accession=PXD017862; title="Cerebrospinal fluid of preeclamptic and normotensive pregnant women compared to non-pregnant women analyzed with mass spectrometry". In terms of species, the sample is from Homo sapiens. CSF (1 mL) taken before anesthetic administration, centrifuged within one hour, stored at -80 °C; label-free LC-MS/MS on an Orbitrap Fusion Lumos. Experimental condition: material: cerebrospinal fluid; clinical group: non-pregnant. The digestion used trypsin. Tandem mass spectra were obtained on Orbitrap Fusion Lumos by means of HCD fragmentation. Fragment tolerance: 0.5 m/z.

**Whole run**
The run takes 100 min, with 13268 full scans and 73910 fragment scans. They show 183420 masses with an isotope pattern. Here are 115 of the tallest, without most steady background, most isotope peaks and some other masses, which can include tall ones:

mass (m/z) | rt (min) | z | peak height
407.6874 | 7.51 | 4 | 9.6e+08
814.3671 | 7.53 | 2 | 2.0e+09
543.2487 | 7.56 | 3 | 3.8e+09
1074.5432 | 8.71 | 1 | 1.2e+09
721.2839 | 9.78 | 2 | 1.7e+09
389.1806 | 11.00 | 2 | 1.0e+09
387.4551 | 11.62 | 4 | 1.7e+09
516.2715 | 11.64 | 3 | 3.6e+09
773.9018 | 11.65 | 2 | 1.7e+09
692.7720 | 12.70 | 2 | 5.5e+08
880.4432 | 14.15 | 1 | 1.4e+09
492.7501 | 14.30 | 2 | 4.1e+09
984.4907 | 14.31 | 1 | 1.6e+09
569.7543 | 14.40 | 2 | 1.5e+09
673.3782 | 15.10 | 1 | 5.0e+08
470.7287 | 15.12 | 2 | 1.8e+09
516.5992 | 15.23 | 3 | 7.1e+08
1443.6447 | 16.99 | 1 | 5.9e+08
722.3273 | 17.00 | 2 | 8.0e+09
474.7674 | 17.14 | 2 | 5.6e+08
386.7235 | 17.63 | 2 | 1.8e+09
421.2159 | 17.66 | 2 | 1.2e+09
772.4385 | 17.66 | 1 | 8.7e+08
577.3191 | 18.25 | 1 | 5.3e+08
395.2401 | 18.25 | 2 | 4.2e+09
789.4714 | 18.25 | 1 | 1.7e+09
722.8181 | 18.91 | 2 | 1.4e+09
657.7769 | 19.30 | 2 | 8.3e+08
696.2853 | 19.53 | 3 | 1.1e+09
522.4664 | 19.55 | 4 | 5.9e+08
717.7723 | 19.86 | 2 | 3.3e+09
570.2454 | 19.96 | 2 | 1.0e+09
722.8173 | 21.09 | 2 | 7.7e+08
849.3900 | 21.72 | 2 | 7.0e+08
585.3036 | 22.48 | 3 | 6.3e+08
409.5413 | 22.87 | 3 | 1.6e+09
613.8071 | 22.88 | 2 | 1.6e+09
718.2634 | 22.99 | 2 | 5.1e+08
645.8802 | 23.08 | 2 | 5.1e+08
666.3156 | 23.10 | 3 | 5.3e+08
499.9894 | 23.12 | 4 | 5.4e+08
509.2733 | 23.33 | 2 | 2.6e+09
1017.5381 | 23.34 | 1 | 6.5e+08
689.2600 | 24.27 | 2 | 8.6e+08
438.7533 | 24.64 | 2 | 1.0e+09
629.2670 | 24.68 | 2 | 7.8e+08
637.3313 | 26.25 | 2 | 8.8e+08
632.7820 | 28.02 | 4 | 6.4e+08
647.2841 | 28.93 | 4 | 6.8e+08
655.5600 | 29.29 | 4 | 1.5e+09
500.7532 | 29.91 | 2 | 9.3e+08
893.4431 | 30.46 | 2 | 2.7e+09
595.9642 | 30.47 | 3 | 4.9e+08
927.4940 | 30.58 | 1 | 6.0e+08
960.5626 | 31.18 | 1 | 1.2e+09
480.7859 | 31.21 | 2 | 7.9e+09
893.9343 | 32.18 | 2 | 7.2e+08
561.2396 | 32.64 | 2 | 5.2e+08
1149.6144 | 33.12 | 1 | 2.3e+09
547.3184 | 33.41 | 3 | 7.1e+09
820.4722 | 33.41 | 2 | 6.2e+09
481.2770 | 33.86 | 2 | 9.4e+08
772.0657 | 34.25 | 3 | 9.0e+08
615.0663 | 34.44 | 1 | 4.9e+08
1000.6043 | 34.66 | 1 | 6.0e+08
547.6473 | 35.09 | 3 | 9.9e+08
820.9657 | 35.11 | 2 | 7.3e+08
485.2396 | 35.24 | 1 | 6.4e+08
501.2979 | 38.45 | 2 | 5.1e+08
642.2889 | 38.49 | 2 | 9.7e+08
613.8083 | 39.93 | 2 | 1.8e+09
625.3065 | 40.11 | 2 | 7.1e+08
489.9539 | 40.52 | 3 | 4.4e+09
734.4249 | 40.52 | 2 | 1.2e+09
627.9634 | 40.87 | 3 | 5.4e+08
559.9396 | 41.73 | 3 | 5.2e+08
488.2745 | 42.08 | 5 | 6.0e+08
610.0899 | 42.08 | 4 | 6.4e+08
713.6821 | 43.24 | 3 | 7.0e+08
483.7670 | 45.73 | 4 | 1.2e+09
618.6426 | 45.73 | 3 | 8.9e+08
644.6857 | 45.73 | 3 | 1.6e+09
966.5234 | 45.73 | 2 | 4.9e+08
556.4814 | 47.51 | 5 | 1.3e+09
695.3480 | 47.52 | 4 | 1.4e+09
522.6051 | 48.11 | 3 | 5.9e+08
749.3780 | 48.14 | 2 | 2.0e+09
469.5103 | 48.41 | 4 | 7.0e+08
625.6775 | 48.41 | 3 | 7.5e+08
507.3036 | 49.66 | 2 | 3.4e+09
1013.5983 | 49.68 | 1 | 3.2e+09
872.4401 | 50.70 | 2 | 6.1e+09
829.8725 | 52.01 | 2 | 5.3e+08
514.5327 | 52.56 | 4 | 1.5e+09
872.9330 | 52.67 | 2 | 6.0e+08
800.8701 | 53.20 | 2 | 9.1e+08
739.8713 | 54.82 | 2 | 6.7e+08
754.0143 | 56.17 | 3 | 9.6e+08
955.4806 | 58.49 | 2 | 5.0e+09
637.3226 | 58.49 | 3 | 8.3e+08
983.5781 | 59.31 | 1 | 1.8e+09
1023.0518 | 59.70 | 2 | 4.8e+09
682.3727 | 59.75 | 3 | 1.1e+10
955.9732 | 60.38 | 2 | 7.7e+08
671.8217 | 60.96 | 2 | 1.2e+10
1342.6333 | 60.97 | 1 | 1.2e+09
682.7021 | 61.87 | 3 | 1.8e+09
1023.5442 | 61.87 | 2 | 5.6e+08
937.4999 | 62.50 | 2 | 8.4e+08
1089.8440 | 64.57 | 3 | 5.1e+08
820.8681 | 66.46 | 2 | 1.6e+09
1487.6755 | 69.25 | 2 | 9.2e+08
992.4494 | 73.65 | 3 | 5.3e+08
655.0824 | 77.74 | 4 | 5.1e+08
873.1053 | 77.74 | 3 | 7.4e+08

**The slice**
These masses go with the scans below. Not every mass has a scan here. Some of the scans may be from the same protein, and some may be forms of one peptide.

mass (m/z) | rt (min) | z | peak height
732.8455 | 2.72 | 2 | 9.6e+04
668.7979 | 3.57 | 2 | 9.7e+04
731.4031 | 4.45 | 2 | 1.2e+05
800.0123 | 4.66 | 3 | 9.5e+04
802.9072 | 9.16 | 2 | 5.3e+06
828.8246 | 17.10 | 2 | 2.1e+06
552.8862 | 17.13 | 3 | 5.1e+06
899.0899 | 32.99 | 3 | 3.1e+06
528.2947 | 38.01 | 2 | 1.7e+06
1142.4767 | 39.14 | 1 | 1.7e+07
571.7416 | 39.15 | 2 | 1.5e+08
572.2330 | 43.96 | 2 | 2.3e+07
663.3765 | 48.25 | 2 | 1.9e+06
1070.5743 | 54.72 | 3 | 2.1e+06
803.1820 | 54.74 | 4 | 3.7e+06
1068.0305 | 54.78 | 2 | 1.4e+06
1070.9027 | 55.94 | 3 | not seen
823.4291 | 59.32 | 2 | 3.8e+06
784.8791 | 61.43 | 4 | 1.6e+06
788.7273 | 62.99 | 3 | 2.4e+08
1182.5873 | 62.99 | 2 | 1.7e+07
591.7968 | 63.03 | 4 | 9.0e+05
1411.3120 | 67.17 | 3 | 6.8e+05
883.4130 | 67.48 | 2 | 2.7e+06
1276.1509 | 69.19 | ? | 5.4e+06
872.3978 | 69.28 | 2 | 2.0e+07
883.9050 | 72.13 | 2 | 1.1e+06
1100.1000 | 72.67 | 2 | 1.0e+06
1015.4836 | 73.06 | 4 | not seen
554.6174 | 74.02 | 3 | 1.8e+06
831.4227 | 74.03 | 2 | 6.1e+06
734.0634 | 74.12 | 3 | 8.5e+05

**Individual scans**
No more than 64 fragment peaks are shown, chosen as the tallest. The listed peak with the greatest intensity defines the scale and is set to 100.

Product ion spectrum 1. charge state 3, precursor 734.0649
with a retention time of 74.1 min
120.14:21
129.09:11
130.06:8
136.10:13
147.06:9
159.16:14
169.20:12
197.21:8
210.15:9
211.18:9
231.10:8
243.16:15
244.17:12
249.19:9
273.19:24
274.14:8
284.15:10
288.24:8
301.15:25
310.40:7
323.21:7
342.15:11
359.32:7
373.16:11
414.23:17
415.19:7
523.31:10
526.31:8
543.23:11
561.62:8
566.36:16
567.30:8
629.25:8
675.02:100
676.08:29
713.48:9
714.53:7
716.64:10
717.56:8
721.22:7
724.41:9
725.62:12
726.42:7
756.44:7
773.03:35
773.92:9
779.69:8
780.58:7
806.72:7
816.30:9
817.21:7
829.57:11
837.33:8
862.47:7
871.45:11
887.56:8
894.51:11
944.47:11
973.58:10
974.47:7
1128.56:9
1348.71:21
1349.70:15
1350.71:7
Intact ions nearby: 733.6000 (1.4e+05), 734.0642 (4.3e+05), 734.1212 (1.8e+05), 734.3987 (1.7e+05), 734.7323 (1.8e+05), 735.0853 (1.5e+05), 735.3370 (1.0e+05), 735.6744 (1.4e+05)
Interpreted peaks:
- 288.24: y2 +IR
- 629.25: y5 +LVQ[+0.9840]
- 894.51: y8 +GHA
- 1348.71: y12
- 675.02: y12 2+
- 724.41: y13 2+ +V
- 773.03: y14 2+ +P
- 829.57: y15 2+ +I
- 301.15: b2 +NW
- 414.23: b3 +I
- 543.23: b4 +E
- 284.15: b2-NH3
- 526.31: b4-NH3
- 273.19: a2
- 159.16: immonium W
- 1349.70: y12 iso1
Rank 1: NWIEIPVPEDIGHALVQ[+0.9840]IR (prob. 95%)
Protein: Contactin-2 (CNTN2, Q02246)

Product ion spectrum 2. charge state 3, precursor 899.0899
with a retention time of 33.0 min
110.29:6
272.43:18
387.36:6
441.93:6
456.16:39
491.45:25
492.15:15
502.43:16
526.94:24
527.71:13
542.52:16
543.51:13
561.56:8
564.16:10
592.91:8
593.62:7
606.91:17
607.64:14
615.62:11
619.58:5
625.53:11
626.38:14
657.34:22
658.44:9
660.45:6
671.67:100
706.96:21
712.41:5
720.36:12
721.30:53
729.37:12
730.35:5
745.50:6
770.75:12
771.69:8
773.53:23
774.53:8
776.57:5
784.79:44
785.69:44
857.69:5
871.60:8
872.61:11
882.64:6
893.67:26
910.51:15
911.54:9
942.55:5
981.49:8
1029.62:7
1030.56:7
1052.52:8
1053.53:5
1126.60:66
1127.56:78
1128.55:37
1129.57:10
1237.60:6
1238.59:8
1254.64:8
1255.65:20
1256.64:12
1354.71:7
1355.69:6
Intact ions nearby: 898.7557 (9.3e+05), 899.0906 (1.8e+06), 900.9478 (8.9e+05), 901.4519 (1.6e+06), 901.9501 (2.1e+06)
Interpreted peaks: none made
Rank 1: none found

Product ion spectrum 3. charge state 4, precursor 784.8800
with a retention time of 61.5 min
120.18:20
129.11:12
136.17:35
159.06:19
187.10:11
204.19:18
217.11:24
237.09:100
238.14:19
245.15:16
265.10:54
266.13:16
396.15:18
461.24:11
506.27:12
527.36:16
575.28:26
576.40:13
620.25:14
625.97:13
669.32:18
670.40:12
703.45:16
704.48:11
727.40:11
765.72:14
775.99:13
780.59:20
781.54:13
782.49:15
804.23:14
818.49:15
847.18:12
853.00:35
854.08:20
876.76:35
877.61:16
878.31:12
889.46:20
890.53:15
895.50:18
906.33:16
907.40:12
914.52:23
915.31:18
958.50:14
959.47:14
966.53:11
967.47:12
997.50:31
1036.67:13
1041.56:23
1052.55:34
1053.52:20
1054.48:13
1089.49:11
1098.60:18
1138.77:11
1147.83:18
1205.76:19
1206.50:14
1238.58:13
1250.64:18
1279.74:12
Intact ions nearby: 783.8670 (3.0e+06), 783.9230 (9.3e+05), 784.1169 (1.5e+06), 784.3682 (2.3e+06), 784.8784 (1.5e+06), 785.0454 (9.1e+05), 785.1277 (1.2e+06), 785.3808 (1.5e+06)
Interpreted peaks:
- 575.28: y5
- 703.45: y6 +K
- 818.49: y7 +D
- 889.46: y8 +A
- 1052.55: y9 +Y
- 1238.58: y11 +SV
- 1041.56: y18 2+
- 1098.60: y19 2+ +N
- 1205.76: y21 2+ +DV
- 853.00: y22 3+ +F
- 876.76: y23 3+ +A
- 265.10: b2 +TY
- 396.15: b3 +M
- 727.40: b6 +LAF
- 997.50: b26 3+
- 129.11: y1-H2O
- 461.24: y4-NH3
- 237.09: a2
- 780.59: p-H2O 4+
- 120.18: immonium F
- 136.17: immonium Y
- 159.06: immonium W
- 576.40: y5 iso1
- 1053.52: y9 iso1
Rank 1: TYMLAFDVNDEKN[+0.9840]WGLSVYADKPETTK (prob. 40%) / TYMLAFDVNDEKNWGLSVYADKPETTK isolated at M+1 (prob. 40%) / TYMLAFDVN[+0.9840]DEKNWGLSVYADKPETTK (prob. 10%)
Protein: Alpha-1-acid glycoprotein 1 (ORM1, P02763)

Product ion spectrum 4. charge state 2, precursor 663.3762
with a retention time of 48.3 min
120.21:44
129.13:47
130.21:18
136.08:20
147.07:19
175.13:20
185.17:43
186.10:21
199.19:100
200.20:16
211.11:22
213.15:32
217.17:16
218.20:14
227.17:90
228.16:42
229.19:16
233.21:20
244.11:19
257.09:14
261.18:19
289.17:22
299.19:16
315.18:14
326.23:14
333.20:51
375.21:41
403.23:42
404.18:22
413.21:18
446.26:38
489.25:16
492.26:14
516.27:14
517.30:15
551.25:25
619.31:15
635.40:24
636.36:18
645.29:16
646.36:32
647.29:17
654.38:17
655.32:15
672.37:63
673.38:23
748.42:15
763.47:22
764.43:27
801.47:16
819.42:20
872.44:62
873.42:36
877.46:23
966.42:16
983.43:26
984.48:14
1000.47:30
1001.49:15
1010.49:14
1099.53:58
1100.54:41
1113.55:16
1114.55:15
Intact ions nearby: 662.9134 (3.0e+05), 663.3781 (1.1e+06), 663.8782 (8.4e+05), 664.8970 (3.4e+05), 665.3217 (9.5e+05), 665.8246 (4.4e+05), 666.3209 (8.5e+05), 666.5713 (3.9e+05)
Interpreted peaks:
- 147.07: y1 +K
- 446.26: y3 +WL
- 672.37: y5 +PE
- 801.47: y6 +Q[+0.9840]
- 872.44: y7 +A
- 1000.47: y8 +Q
- 1099.53: y9 +V
- 227.17: b2 +II
- 326.23: b3 +V
- 129.13: y1-H2O
- 983.43: y8-NH3
- 199.19: a2
- 673.38: y5 iso1
- 873.42: y7 iso1
- 984.48: y8-NH3 iso1
- 1001.49: y8 iso1
- 1100.54: y9 iso1
Rank 1: IIVQAQ[+0.9840]PEWLK (prob. 85%) / IIVQAQ[+0.9840]PELWK (prob. 10%)
These differ by one swap of neighbours.
Protein: Contactin-2 (CNTN2, Q02246)

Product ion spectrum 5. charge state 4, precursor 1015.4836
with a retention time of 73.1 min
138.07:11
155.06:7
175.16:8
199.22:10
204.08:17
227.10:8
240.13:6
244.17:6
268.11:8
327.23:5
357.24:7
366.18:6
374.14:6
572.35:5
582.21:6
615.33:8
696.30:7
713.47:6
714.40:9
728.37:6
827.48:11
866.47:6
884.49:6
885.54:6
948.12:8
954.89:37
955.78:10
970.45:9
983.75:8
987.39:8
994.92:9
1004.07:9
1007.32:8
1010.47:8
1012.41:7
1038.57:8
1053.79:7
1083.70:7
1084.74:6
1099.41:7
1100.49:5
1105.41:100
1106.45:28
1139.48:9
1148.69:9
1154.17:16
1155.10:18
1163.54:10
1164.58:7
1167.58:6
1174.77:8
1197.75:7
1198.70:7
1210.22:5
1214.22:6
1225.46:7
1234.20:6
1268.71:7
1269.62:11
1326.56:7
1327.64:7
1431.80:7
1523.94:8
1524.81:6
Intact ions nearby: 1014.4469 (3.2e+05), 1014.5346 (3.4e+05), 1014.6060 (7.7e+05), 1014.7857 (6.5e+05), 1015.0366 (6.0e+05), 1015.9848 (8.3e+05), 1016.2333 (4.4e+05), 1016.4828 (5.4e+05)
Interpreted peaks:
- 175.16: y1 +R
- 1038.57: y9
- 1167.58: y10 +E
- 1004.07: y17 2+
- 1148.69: y19 2+ +EC[+57.0215]
- 1326.56: y23 2+
- 1431.80: y25 2+ +PL
- 954.89: y25 3+
- 1523.94: y27 2+ +PS
- 1105.41: y30 3+ +PGI
- 227.10: b2 +LL
- 1197.75: b11
- 1139.48: y19-H2O 2+
- 582.21: b5-NH3
- 728.37: b6-H2O
- 199.22: a2
- 327.23: a3
Rank 1: LLQDEFPGIPSPLDAAVEC[+57.0215]HRGEC[+57.0215]Q[+0.9840]AEGVLFFQGDR (prob. 55%) / LLQDEFPGIPSPLDAAVEC[+57.0215]HRGEC[+57.0215]QAEGVLFFQGDR isolated at M+1 (prob. 15%) / LLQDEFPGIPSPLDAAVEC[+57.0215]HR[+0.9840]GEC[+57.0215]QAEGVLFFQGDR (prob. 5%)
Protein: Hemopexin (HPX, P02790), if the peptide is right

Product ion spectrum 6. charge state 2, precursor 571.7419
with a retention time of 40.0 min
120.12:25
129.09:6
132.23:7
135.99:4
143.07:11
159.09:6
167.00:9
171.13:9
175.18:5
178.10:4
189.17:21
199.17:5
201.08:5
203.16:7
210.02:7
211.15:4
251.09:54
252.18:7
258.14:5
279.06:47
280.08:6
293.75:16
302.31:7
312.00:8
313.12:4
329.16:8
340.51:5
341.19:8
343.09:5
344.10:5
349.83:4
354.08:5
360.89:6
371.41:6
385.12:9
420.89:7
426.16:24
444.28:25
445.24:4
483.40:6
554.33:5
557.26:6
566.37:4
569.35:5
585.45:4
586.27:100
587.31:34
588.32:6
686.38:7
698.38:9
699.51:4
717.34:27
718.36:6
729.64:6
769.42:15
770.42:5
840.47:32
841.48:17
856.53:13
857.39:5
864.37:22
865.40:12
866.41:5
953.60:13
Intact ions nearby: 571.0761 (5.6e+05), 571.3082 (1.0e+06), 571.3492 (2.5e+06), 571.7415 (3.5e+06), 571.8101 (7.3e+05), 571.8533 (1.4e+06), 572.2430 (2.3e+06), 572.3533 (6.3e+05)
Interpreted peaks:
- 175.18: y1 +R
- 329.16: y3 +PG
- 586.27: y5 +PC[+57.0215]
- 293.75: y5 2+
- 717.34: y6 +M
- 864.37: y7 +F
- 279.06: b2 +DY
- 426.16: b3 +F
- 557.26: b4 +M
- 251.09: a2
- 120.12: immonium F
- 135.99: immonium Y
- 587.31: y5 iso1
- 718.36: y6 iso1
- 865.40: y7 iso1
Rank 1: DYFMPC[+57.0215]PGR (prob. 99%)
Protein: Hemopexin (HPX, P02790)

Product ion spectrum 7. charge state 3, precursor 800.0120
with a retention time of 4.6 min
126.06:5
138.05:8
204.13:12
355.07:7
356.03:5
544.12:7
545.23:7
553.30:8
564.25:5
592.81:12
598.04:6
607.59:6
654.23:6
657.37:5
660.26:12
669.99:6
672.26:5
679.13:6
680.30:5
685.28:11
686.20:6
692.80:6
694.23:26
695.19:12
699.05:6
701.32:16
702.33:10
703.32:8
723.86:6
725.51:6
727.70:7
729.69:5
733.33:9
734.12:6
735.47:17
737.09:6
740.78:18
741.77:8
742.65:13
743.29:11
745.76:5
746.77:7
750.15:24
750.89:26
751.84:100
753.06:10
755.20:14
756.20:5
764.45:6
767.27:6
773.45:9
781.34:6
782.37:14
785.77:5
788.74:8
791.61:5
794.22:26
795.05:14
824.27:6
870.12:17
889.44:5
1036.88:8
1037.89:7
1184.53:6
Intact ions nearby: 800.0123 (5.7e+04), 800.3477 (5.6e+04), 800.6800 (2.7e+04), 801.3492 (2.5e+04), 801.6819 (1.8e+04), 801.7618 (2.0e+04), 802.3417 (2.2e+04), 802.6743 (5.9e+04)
Interpreted peaks:
- 889.44: y7
- 564.25: y9 2+ +TH
- 694.23: y12 2+ +GN[+0.9840]S
- 870.12: y16 2+
- 660.26: b6
- 1184.53: b12
- 592.81: b12 2+
- 755.20: b15 2+ +STH
- 685.28: y12-NH3 2+ or y12-H2O 2+
- 735.47: y20 3+ or y6-NH3
- 794.22: p-H2O 3+
Rank 1: GHGHRN[+0.9840]GTGHGN[+0.9840]STHHGPEYMR (prob. 75%)
Protein: Hemopexin (HPX, P02790), if the peptide is right

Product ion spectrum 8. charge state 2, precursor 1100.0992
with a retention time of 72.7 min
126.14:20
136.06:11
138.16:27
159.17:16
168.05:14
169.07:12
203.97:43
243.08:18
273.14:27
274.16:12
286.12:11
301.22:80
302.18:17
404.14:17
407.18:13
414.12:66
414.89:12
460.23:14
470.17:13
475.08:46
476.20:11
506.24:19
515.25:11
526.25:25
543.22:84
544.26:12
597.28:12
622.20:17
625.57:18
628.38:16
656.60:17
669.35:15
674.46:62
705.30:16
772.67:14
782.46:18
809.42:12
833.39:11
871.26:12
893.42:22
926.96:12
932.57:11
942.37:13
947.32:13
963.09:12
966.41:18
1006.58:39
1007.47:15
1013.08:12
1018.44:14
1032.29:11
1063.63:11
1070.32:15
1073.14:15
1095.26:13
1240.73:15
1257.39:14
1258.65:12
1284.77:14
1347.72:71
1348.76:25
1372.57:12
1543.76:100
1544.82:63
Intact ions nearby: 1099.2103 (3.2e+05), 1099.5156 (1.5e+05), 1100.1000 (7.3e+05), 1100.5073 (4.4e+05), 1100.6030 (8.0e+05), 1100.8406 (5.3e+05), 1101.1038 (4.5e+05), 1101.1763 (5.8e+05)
Relative to scan 1, this peptide measures about 0.99 Da lighter. The peaks in common include that scan's b2, b3, b4 and y14 2+.
Interpreted peaks:
- 515.25: y4
- 628.38: y5 +L
- 893.42: y8 +GHA
- 1006.58: y9 +I
- 1347.72: y12 +PED
- 674.46: y12 2+
- 1543.76: y14 +PV
- 772.67: y14 2+
- 301.22: b2 +NW
- 414.12: b3 +I
- 543.22: b4 +E
- 1013.08: b18 2+
- 526.25: b4-NH3
- 932.57: b8-NH3
- 273.14: a2
- 159.17: immonium W
- 544.26: b4 iso1
- 1007.47: y9 iso1
- 1348.76: y12 iso1
- 1544.82: y14 iso1
Rank 1: NWIEIPVPEDIGHALVQIR (prob. 99%)
Protein: Contactin-2 (CNTN2, Q02246)

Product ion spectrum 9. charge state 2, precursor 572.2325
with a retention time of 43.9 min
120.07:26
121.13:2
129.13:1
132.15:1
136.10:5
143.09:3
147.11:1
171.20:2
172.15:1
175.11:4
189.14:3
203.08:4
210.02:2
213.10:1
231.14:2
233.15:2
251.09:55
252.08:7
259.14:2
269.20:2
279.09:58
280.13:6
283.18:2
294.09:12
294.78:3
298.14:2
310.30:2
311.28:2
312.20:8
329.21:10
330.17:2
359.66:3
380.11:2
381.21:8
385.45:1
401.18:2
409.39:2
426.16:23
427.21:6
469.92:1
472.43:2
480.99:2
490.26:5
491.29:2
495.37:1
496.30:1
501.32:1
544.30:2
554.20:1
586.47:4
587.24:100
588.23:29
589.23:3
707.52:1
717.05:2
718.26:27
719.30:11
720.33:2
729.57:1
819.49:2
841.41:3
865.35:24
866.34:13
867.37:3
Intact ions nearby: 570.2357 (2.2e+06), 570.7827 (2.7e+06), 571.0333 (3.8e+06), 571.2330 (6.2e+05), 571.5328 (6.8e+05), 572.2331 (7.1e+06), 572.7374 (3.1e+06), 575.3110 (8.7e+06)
Interpreted peaks: none made
Rank 1: none found

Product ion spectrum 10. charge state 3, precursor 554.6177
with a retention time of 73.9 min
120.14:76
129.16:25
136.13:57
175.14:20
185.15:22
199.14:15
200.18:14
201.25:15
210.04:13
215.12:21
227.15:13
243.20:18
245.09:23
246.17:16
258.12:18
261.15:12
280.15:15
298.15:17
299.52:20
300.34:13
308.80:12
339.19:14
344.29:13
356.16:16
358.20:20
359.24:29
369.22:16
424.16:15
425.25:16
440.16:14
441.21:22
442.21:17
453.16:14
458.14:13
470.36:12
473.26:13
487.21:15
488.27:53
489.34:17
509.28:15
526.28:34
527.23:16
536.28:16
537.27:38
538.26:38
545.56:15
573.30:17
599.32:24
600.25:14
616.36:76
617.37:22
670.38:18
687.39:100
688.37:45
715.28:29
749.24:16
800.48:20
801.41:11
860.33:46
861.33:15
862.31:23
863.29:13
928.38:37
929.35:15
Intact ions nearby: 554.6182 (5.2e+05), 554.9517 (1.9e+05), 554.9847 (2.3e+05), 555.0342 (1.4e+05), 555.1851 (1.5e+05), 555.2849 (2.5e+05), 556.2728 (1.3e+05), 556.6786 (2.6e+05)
Interpreted peaks:
- 175.14: y1 +R
- 246.17: y2 +A
- 359.24: y3 +L
- 488.27: y4 +E
- 616.36: y5 +Q
- 308.80: y5 2+
- 687.39: y6 +A
- 344.29: y6 2+
- 800.48: y7 +L
- 243.20: b2 +LE
- 358.20: b3 +D
- 487.21: b4 +E
- 715.28: b6 +ID
- 862.31: b7 +F
- 599.32: y5-NH3
- 670.38: y6-NH3
- 215.12: a2
- 120.14: immonium F
- 489.34: y4 iso1
- 617.37: y5 iso1
- 688.37: y6 iso1
- 801.41: y7 iso1
- 863.29: b7 iso1
Rank 1: LEDEIDFLAQELAR (prob. 99%)
Protein: Neural proliferation differentiation and control protein 1 (NPDC1, Q9NQX5)

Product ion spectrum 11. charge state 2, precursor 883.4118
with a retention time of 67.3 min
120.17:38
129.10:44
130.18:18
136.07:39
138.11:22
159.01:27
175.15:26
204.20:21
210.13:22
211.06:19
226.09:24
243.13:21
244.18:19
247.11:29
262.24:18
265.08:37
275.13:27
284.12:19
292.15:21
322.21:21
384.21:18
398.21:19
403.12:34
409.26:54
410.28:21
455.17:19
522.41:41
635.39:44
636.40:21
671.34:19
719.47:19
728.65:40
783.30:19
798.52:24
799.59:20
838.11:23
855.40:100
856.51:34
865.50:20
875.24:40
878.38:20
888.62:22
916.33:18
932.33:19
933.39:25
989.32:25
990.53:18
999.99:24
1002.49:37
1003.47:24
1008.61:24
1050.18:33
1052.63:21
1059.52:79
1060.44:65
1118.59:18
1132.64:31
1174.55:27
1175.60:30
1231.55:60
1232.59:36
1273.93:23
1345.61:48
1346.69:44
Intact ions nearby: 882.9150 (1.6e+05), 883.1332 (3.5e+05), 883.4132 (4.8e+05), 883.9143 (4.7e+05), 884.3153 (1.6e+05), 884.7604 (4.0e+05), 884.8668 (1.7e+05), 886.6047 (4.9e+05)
Interpreted peaks:
- 175.15: y1 +R
- 322.21: y2 +F
- 409.26: y3 +S
- 522.41: y4 +L
- 635.39: y5 +L
- 798.52: y6 +Y
- 855.40: y7 +G
- 1002.49: y8 +F
- 1059.52: y9 +G
- 1174.55: y10 +D
- 1231.55: y11 +G
- 1345.61: y12 +N
- 275.13: b2-H2O
- 403.12: b3-H2O
- 265.08: a2
- 120.17: immonium F
- 136.07: immonium Y
- 410.28: y3 iso1
- 636.40: y5 iso1
- 856.51: y7 iso1
- 1003.47: y8 iso1
- 1060.44: y9 iso1
- 1232.59: y11 iso1
- 1346.69: y12 iso1
Rank 1: EYQNGDGFGYLLSFR (prob. 99%)
Protein: Contactin-2 (CNTN2, Q02246)

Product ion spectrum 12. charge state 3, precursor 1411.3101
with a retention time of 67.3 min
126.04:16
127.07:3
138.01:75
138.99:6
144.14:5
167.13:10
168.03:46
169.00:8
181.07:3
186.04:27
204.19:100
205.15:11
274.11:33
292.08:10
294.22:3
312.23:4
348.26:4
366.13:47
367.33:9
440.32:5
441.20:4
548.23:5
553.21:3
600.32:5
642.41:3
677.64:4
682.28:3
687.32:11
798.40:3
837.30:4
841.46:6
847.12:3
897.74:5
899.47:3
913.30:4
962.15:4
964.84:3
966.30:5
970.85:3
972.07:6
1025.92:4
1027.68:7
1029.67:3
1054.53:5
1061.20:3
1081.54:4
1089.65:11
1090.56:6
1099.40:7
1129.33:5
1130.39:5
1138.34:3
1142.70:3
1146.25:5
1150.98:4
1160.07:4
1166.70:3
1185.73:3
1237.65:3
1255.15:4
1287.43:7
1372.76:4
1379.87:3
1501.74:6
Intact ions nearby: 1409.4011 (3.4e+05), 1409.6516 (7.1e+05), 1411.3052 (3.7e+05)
Interpreted peaks:
- 348.26: y3 +NSK
- 548.23: y5 +AE
- 837.30: y7 +C[+57.0215]E
- 966.30: y8 +E
- 1129.33: y9 +Y
- 1287.43: y11 +GT
- 1089.65: y19 2+
- 1146.25: y20 2+ +I
- 600.32: b6
- 687.32: b7 +S
- 913.30: b9 +PQ[+0.9840]
- 1099.40: b10 +W
- 1372.76: b13 +TTA
- 1501.74: b14 +E
- 1027.68: b19 2+
- 1081.54: b10-H2O
- 292.08: b6-H2O 2+ or b6-NH3 2+
Rank 1: KVDGSLSPQ[+0.9840]WTTAEPTLQIPSVSFEDEGTYEC[+57.0215]EAENSK isolated at M+1 (prob. 90%)
Protein: Contactin-2 (CNTN2, Q02246)

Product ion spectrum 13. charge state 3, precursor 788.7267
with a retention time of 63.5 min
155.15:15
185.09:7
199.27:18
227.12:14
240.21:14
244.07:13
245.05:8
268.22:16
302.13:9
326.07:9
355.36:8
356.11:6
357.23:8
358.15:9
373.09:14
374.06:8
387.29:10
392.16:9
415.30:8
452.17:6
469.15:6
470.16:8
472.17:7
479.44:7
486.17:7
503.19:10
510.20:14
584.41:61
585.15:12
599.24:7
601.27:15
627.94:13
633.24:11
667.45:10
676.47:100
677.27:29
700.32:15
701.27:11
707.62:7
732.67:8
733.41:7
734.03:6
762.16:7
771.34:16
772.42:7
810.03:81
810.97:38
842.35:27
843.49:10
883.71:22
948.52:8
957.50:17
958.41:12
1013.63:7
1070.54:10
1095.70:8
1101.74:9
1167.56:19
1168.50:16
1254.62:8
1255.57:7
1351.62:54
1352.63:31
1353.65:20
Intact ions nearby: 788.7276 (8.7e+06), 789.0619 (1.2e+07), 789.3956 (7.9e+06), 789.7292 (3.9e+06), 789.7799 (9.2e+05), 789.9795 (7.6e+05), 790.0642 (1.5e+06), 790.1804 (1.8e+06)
Interpreted peaks:
- 472.17: y3 +C[+57.0215]HR
- 601.27: y4 +E
- 700.32: y5 +V
- 771.34: y6 +A
- 842.35: y7 +A
- 957.50: y8 +D
- 479.44: y8 2+
- 1070.54: y9 +L
- 1167.56: y10 +P
- 584.41: y10 2+
- 1254.62: y11 +S
- 627.94: y11 2+
- 1351.62: y12 +P
- 676.47: y12 2+
- 810.03: y15 2+ +PGI
- 883.71: y16 2+ +F
- 227.12: b2 +LL
- 355.36: b3 +Q
- 470.16: b4 +D
- 1013.63: b9
- 762.16: b14 2+
- 1095.70: b20 2+
- 667.45: y12-H2O 2+
- 452.17: b4-H2O
- 199.27: a2
- 772.42: y6 iso1
- 958.41: y8 iso1
- 1168.50: y10 iso1
- 1255.57: y11 iso1
- 1352.63: y12 iso1
Rank 1: LLQDEFPGIPSPLDAAVEC[+57.0215]HR (prob. 99%)
Protein: Hemopexin (HPX, P02790)

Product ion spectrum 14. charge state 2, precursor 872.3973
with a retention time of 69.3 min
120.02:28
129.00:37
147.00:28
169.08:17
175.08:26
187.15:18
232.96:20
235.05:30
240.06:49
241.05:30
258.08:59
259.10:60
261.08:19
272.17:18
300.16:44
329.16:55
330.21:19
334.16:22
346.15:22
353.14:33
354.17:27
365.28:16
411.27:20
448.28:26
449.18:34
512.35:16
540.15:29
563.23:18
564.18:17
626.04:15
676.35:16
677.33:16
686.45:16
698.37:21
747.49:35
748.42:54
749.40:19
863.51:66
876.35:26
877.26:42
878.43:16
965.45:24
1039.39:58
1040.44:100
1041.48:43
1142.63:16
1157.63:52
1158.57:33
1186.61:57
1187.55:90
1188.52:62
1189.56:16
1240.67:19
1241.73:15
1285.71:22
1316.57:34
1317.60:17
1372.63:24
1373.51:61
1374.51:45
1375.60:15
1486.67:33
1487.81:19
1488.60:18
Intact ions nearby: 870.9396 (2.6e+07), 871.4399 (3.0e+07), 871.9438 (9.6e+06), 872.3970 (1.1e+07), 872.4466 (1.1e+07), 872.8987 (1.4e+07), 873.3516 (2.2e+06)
Interpreted peaks:
- 175.08: y1 +R
- 448.28: y3 +C[+57.0215]L
- 563.23: y4 +D
- 676.35: y5 +L
- 747.49: y6 +A
- 876.35: y7 +E
- 1039.39: y8 +Y
- 1186.61: y9 +F
- 1372.63: y11 +GE
- 259.10: b2 +EQ[+0.9840]
- 411.27: b4-H2O
- 540.15: b5-H2O
- 677.33: a6
- 863.51: p-H2O 2+
- 120.02: immonium F
Rank 1: EQ[+0.9840]LGEFYEALDC[+57.0215]LR (prob. 45%)
Protein: Alpha-1-acid glycoprotein 1 (ORM1, P02763), if the peptide is right

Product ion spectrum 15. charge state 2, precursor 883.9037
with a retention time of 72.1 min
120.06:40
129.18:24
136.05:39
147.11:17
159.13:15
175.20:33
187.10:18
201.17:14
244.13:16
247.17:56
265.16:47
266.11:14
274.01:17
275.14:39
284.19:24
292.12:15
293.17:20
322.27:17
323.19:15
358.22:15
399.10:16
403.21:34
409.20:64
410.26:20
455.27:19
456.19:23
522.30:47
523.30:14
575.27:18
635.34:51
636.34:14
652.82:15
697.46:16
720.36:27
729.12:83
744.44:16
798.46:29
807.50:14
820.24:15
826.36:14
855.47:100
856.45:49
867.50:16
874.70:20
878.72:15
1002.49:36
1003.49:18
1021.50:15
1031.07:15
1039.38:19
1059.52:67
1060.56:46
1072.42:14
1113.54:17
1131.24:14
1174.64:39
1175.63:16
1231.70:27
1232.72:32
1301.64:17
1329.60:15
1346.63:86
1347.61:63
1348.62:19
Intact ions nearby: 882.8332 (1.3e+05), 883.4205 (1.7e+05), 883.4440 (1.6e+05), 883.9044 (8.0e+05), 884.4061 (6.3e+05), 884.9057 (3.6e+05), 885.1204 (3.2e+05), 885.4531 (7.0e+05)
Relative to scan 11, this peptide measures about 0.98 Da heavier. The peaks in common include that scan's y4, y5, y6, y7, y8, y9, y10 and y11.
Interpreted peaks:
- 175.20: y1 +R
- 322.27: y2 +F
- 409.20: y3 +S
- 522.30: y4 +L
- 635.34: y5 +L
- 798.46: y6 +Y
- 855.47: y7 +G
- 1002.49: y8 +F
- 1059.52: y9 +G
- 1174.64: y10 +D
- 1231.70: y11 +G
- 1346.63: y12 +N[+0.9840]
- 293.17: b2 +EY
- 1329.60: y12-NH3
- 275.14: b2-H2O
- 403.21: b3-H2O
- 575.27: b5-H2O
- 265.16: a2
- 874.70: p-H2O 2+
- 120.06: immonium F
- 136.05: immonium Y
- 410.26: y3 iso1
- 523.30: y4 iso1
- 636.34: y5 iso1
- 856.45: y7 iso1
- 1003.49: y8 iso1
- 1060.56: y9 iso1
- 1175.63: y10 iso1
- 1347.61: y12 iso1
Rank 1: EYQN[+0.9840]GDGFGYLLSFR (prob. 90%)
Protein: Contactin-2 (CNTN2, Q02246)

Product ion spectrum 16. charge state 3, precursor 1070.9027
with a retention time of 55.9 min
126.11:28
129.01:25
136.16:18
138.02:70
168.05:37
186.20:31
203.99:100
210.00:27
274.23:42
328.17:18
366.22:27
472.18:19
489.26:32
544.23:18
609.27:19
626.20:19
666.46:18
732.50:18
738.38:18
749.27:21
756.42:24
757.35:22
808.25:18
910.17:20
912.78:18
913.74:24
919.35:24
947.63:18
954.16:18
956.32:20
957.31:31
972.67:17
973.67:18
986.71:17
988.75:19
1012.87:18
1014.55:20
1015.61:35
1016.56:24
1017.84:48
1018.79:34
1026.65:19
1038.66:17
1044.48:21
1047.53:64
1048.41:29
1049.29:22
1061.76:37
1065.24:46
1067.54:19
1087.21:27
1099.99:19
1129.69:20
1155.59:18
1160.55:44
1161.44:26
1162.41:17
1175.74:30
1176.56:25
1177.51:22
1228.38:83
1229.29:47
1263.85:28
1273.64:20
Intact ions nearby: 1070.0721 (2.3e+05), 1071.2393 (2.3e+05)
Interpreted peaks:
- 489.26: y5
- 732.50: y7 +QD
- 1047.53: y10 +GQ[+0.9840]E
- 1160.55: y11 +L
- 1228.38: y23 2+
- 1263.85: y24 2+ +A
- 1014.55: y29 3+
- 756.42: b8
- 1175.74: b23 2+
- 472.18: y5-NH3
- 738.38: b8-H2O
- 544.23: a6
- 609.27: y18 3+ or b18 3+
- 1273.64: y12 or b12
- 1065.24: p-H2O 3+
- 1048.41: y10 iso1
- 1161.44: y11 iso1
Rank 1: LGTGENLAPWHPIKPGGVLILGQ[+0.9840]EQDTVGGR (prob. 80%)
Protein: Neuronal pentraxin-2 (NPTX2, P47972), if the peptide is right

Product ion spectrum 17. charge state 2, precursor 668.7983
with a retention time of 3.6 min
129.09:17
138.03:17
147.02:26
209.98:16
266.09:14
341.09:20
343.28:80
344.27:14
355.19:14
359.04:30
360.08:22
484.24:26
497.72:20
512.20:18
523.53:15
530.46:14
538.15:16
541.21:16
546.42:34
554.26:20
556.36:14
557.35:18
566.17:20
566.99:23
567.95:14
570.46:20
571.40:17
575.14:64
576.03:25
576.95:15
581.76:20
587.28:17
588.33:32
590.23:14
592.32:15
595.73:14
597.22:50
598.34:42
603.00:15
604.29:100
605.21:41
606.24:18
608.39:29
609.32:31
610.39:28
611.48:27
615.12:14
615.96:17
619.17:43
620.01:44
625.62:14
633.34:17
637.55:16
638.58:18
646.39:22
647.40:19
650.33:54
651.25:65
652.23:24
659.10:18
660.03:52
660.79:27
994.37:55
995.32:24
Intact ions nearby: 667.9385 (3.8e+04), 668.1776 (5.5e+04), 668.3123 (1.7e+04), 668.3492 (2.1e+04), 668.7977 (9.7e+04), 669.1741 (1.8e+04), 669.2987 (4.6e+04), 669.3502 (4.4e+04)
Interpreted peaks:
- 147.02: y1 +K
- 343.28: y3 +PV
- 557.35: y5 +VD
- 994.37: b8
- 546.42: b9 2+ +P
- 129.09: y1-H2O
- 660.03: p-H2O 2+
- 995.32: b8 iso1
Rank 1: C[+57.0215]QC[+57.0215]HGHVDPVK (prob. 90%)
Protein: Multiple epidermal growth factor-like domains protein 9 (MEGF9, Q9H1U4)

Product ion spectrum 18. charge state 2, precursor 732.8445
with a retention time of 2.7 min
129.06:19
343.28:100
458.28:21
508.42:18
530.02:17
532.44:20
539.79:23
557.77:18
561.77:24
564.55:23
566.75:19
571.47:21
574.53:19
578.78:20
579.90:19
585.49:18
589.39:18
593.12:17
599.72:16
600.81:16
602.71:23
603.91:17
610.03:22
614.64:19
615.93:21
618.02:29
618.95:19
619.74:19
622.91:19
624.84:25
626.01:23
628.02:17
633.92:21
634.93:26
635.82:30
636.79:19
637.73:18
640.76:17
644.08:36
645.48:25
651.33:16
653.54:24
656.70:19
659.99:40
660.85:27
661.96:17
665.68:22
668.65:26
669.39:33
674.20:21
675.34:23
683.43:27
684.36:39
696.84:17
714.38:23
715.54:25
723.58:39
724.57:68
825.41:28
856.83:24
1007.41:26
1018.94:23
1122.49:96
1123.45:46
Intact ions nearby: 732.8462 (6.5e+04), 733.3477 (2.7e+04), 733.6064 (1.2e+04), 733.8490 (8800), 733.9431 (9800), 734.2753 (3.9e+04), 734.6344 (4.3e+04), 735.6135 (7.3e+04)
Interpreted peaks:
- 343.28: y3 +PVK
- 458.28: y4 +D
- 714.38: b5
- 1007.41: b8 +GHV
- 1122.49: b9 +D
- 129.06: y1-H2O
- 659.99: b11 2+ or y11-H2O 2+
- 723.58: p-H2O 2+
- 1123.45: b9 iso1
Rank 1: KC[+57.0215]QC[+57.0215]HGHVDPVK (prob. 98%)
Protein: Multiple epidermal growth factor-like domains protein 9 (MEGF9, Q9H1U4)

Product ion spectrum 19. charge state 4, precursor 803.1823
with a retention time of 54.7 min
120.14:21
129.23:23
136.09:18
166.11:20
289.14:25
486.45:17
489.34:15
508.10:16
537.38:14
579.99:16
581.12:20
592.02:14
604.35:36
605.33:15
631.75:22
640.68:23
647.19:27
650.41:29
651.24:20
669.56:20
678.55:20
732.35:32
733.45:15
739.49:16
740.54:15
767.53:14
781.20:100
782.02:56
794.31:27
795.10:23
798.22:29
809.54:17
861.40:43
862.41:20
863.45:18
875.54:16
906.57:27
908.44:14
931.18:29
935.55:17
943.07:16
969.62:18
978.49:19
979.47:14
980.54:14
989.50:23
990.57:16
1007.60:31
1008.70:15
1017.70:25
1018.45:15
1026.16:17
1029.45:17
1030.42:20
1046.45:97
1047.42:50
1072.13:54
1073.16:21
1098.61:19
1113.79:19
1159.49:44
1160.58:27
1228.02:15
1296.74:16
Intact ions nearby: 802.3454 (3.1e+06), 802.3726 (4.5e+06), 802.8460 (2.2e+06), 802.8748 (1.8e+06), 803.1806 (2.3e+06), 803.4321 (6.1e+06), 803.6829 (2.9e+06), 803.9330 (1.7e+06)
Interpreted peaks:
- 289.14: y3 +GGR
- 489.34: y5 +TV
- 604.35: y6 +D
- 732.35: y7 +Q
- 861.40: y8 +E
- 989.50: y9 +Q
- 1046.45: y10 +G
- 1159.49: y11 +L
- 1026.16: b20 2+
- 1029.45: y10-NH3
- 605.33: y6 iso1
- 733.45: y7 iso1
- 862.41: y8 iso1
- 990.57: y9 iso1
- 1047.42: y10 iso1
- 1160.58: y11 iso1
Rank 1: LGTGENLAPWHPIKPGGVLILGQEQDTVGGR (prob. 90%)
Protein: Neuronal pentraxin-2 (NPTX2, P47972)

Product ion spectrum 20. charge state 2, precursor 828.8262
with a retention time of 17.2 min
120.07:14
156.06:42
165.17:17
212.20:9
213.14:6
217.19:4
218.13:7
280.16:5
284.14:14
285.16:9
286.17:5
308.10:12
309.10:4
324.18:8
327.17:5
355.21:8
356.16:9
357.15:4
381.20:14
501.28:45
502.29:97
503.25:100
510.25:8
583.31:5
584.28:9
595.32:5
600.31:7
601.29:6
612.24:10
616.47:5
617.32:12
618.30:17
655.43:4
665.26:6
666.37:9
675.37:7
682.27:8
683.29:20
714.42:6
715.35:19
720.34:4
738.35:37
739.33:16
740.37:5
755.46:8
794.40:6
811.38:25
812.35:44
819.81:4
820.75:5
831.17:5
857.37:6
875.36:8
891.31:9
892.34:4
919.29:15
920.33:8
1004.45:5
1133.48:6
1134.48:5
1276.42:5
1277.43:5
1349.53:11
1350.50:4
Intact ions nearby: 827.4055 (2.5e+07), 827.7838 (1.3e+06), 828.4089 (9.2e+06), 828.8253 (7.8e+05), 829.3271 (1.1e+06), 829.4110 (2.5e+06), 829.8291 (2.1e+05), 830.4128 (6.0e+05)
Interpreted peaks:
- 156.06: y1 +H
- 324.18: y3 +PA
- 381.20: y4 +G
- 510.25: y5 +E
- 738.35: y7 +PM
- 875.36: y8 +H
- 1004.45: y9 +E
- 1133.48: y10 +E
- 1349.53: y12 +SE
- 675.37: y12 2+
- 755.46: y13 2+ +C[+57.0215]
- 308.10: b2 +FC[+57.0215]
- 919.29: b7
- 1276.42: b10 +PME
- 720.34: y7-H2O
- 857.37: y8-H2O
- 666.37: y12-H2O 2+
- 280.16: a2
- 891.31: a7
- 819.81: p-H2O 2+
- 739.33: y7 iso1
- 920.33: b7 iso1
- 1134.48: y10 iso1
- 1277.43: b10 iso1
- 1350.50: y12 iso1
Rank 1: FC[+57.0215]SEEEHPMEGPAH (prob. 99%)
Protein: Neurexin-2 (NRXN2, Q9P2S2)

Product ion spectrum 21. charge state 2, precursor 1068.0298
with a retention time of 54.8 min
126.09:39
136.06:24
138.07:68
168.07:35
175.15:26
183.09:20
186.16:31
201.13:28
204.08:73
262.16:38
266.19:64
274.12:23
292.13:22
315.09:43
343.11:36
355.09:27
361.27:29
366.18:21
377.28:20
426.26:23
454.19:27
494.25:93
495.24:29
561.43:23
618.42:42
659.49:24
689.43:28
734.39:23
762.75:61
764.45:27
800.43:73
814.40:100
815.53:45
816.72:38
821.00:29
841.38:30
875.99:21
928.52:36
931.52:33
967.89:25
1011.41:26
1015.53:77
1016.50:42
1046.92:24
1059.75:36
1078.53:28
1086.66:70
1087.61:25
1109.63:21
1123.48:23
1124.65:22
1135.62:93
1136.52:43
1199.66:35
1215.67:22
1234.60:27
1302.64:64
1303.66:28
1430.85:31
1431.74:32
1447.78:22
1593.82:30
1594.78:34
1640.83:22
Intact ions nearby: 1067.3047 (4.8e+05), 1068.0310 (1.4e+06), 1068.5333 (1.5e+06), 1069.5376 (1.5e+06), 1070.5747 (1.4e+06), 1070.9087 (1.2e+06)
Interpreted peaks:
- 175.15: y1 +R
- 262.16: y2 +S
- 361.27: y3 +V
- 561.43: y5 +TV
- 618.42: y6 +G
- 814.40: y8 +PV
- 928.52: y9 +N
- 1015.53: y10 +S
- 1086.66: y11 +A
- 1199.66: y12 +L
- 1302.64: y13 +C
- 1430.85: y14 +Q
- 1593.82: y15 +Y
- 315.09: b3 +AQD
- 183.09: b2-NH3
- 426.26: b5-NH3
- 136.06: immonium Y
- 815.53: y8 iso1
- 1016.50: y10 iso1
- 1087.61: y11 iso1
- 1303.66: y13 iso1
- 1431.74: y14 iso1
- 1594.78: y15 iso1
Rank 1: AQDAGVYQCLASNPVGTVVSR (prob. 99%)
Protein: Contactin-2 (CNTN2, Q02246)

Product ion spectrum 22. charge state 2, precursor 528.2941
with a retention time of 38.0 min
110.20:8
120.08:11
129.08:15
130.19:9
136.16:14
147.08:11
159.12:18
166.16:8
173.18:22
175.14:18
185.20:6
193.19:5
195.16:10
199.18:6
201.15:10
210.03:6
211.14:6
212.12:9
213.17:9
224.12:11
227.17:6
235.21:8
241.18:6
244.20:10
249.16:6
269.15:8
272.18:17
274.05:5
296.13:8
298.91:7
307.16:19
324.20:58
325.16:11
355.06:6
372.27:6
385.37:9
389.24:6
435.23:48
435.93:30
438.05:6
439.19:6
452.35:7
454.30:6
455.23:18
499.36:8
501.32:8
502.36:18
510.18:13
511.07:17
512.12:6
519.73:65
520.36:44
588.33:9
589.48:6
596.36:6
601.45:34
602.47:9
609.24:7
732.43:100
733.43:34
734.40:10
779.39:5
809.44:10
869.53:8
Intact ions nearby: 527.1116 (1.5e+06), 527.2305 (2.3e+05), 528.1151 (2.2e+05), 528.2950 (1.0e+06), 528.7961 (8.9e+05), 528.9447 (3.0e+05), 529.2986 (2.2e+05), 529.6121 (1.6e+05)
Interpreted peaks:
- 175.14: y1 +R
- 389.24: y3 +LT
- 502.36: y4 +L
- 601.45: y5 +V
- 732.43: y6 +M
- 869.53: y7 +H
- 435.23: y7 2+
- 324.20: b2 +WH
- 455.23: b3 +M
- 372.27: y3-NH3
- 296.13: a2
- 519.73: p-H2O 2+
- 110.20: immonium H
- 602.47: y5 iso1
- 733.43: y6 iso1
Rank 1: WHMVLLTR (prob. 99%)
Protein: Neurexin-2 (NRXN2, Q9P2S2)

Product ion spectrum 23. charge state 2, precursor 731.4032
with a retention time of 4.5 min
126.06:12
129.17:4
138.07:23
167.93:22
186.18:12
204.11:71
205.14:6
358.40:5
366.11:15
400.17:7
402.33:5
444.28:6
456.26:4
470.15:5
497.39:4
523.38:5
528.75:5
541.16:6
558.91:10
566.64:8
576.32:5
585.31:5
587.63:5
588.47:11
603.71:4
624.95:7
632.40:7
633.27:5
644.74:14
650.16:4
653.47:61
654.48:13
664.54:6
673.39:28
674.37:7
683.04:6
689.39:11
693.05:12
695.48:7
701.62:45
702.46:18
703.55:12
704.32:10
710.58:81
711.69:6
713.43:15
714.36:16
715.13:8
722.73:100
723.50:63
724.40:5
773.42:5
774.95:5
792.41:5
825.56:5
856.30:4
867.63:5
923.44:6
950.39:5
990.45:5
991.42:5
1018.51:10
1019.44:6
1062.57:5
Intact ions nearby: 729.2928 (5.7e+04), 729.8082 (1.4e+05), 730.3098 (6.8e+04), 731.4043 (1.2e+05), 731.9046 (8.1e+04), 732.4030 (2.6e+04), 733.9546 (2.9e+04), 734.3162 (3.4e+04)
Interpreted peaks:
- 400.17: y3 +QPR
- 497.39: y4 +P
- 653.47: y5 +R
- 710.58: y6 +G
- 1018.51: y10
- 444.28: b3 +MRR
- 695.48: b6 +PPG
- 1062.57: b10
- 644.74: b12 2+ +QP
- 523.38: b4-H2O
- 792.41: b8-NH3
- 722.73: p-H2O 2+
- 654.48: y5 iso1
- 711.69: y6 iso1
- 1019.44: y10 iso1
Rank 1: MRRPPGGGRPQPR (prob. 99%)
Protein: Neural proliferation differentiation and control protein 1 (NPDC1, Q9NQX5)

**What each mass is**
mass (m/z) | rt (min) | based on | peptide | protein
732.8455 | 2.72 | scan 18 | KC[+57.0215]QC[+57.0215]HGHVDPVK | MEGF9
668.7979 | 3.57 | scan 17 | C[+57.0215]QC[+57.0215]HGHVDPVK | MEGF9
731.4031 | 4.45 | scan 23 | MRRPPGGGRPQPR | NPDC1
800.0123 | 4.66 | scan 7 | GHGHRN[+0.9840]GTGHGN[+0.9840]STHHGPEYMR (uncertain) | HPX, if the peptide is right
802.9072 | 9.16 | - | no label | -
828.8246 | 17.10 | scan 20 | FC[+57.0215]SEEEHPMEGPAH | NRXN2
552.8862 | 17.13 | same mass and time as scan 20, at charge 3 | FC[+57.0215]SEEEHPMEGPAH | NRXN2
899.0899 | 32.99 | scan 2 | no label | -
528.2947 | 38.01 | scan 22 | WHMVLLTR | NRXN2
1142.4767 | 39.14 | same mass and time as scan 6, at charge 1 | DYFMPC[+57.0215]PGR | HPX
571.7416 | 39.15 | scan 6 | DYFMPC[+57.0215]PGR | HPX
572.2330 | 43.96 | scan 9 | no label | -
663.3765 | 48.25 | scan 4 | IIVQAQ[+0.9840]PEWLK | CNTN2
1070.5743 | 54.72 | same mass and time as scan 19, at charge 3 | LGTGENLAPWHPIKPGGVLILGQEQDTVGGR | NPTX2
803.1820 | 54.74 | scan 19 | LGTGENLAPWHPIKPGGVLILGQEQDTVGGR | NPTX2
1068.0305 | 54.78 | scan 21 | AQDAGVYQCLASNPVGTVVSR | CNTN2
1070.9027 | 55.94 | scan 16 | LGTGENLAPWHPIKPGGVLILGQ[+0.9840]EQDTVGGR (uncertain) | NPTX2, if the peptide is right
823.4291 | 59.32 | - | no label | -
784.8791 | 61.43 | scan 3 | TYMLAFDVNDEKN[+0.9840]WGLSVYADKPETTK (modification uncertain) | ORM1
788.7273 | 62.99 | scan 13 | LLQDEFPGIPSPLDAAVEC[+57.0215]HR | HPX
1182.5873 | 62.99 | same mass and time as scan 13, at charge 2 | LLQDEFPGIPSPLDAAVEC[+57.0215]HR | HPX
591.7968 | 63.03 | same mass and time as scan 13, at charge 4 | LLQDEFPGIPSPLDAAVEC[+57.0215]HR | HPX
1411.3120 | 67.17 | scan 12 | KVDGSLSPQ[+0.9840]WTTAEPTLQIPSVSFEDEGTYEC[+57.0215]EAENSK isolated at M+1 | CNTN2
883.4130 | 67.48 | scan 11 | EYQNGDGFGYLLSFR | CNTN2
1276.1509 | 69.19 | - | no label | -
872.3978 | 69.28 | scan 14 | EQ[+0.9840]LGEFYEALDC[+57.0215]LR (only a guess) | ORM1, if the peptide is right
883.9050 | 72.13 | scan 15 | EYQN[+0.9840]GDGFGYLLSFR | CNTN2
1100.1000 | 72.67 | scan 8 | NWIEIPVPEDIGHALVQIR | CNTN2
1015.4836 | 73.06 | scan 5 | LLQDEFPGIPSPLDAAVEC[+57.0215]HRGEC[+57.0215]Q[+0.9840]AEGVLFFQGDR (uncertain) | HPX, if the peptide is right
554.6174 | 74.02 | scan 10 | LEDEIDFLAQELAR | NPDC1
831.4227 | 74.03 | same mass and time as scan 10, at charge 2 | LEDEIDFLAQELAR | NPDC1
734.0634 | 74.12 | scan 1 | NWIEIPVPEDIGHALVQ[+0.9840]IR | CNTN2

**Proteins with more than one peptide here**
- Scans 1, 4, 8, 11, 12, 15 and 21: 5 peptides of Contactin-2 (CNTN2, Q02246). These scans cover residues 103-123, 275-312, 321-331, 737-751 and 967-985 of its 1040 residues.
- Scans 6 and 13: 2 peptides of Hemopexin (HPX, P02790). These scans cover residues 131-151 and 226-234 of its 462 residues. Scans 5 and 7 may belong here too.
- Scans 10 and 23: 2 peptides of Neural proliferation differentiation and control protein 1 (NPDC1, Q9NQX5). These scans cover residues 82-108 of its 325 residues.
- Scans 17 and 18: 2 peptides of Multiple epidermal growth factor-like domains protein 9 (MEGF9, Q9H1U4). These scans cover residues 399-410 of its 602 residues.
- Scans 20 and 22: 2 peptides of Neurexin-2 (NRXN2, Q9P2S2). These scans cover residues 112-119 and 240-253 of its 1712 residues.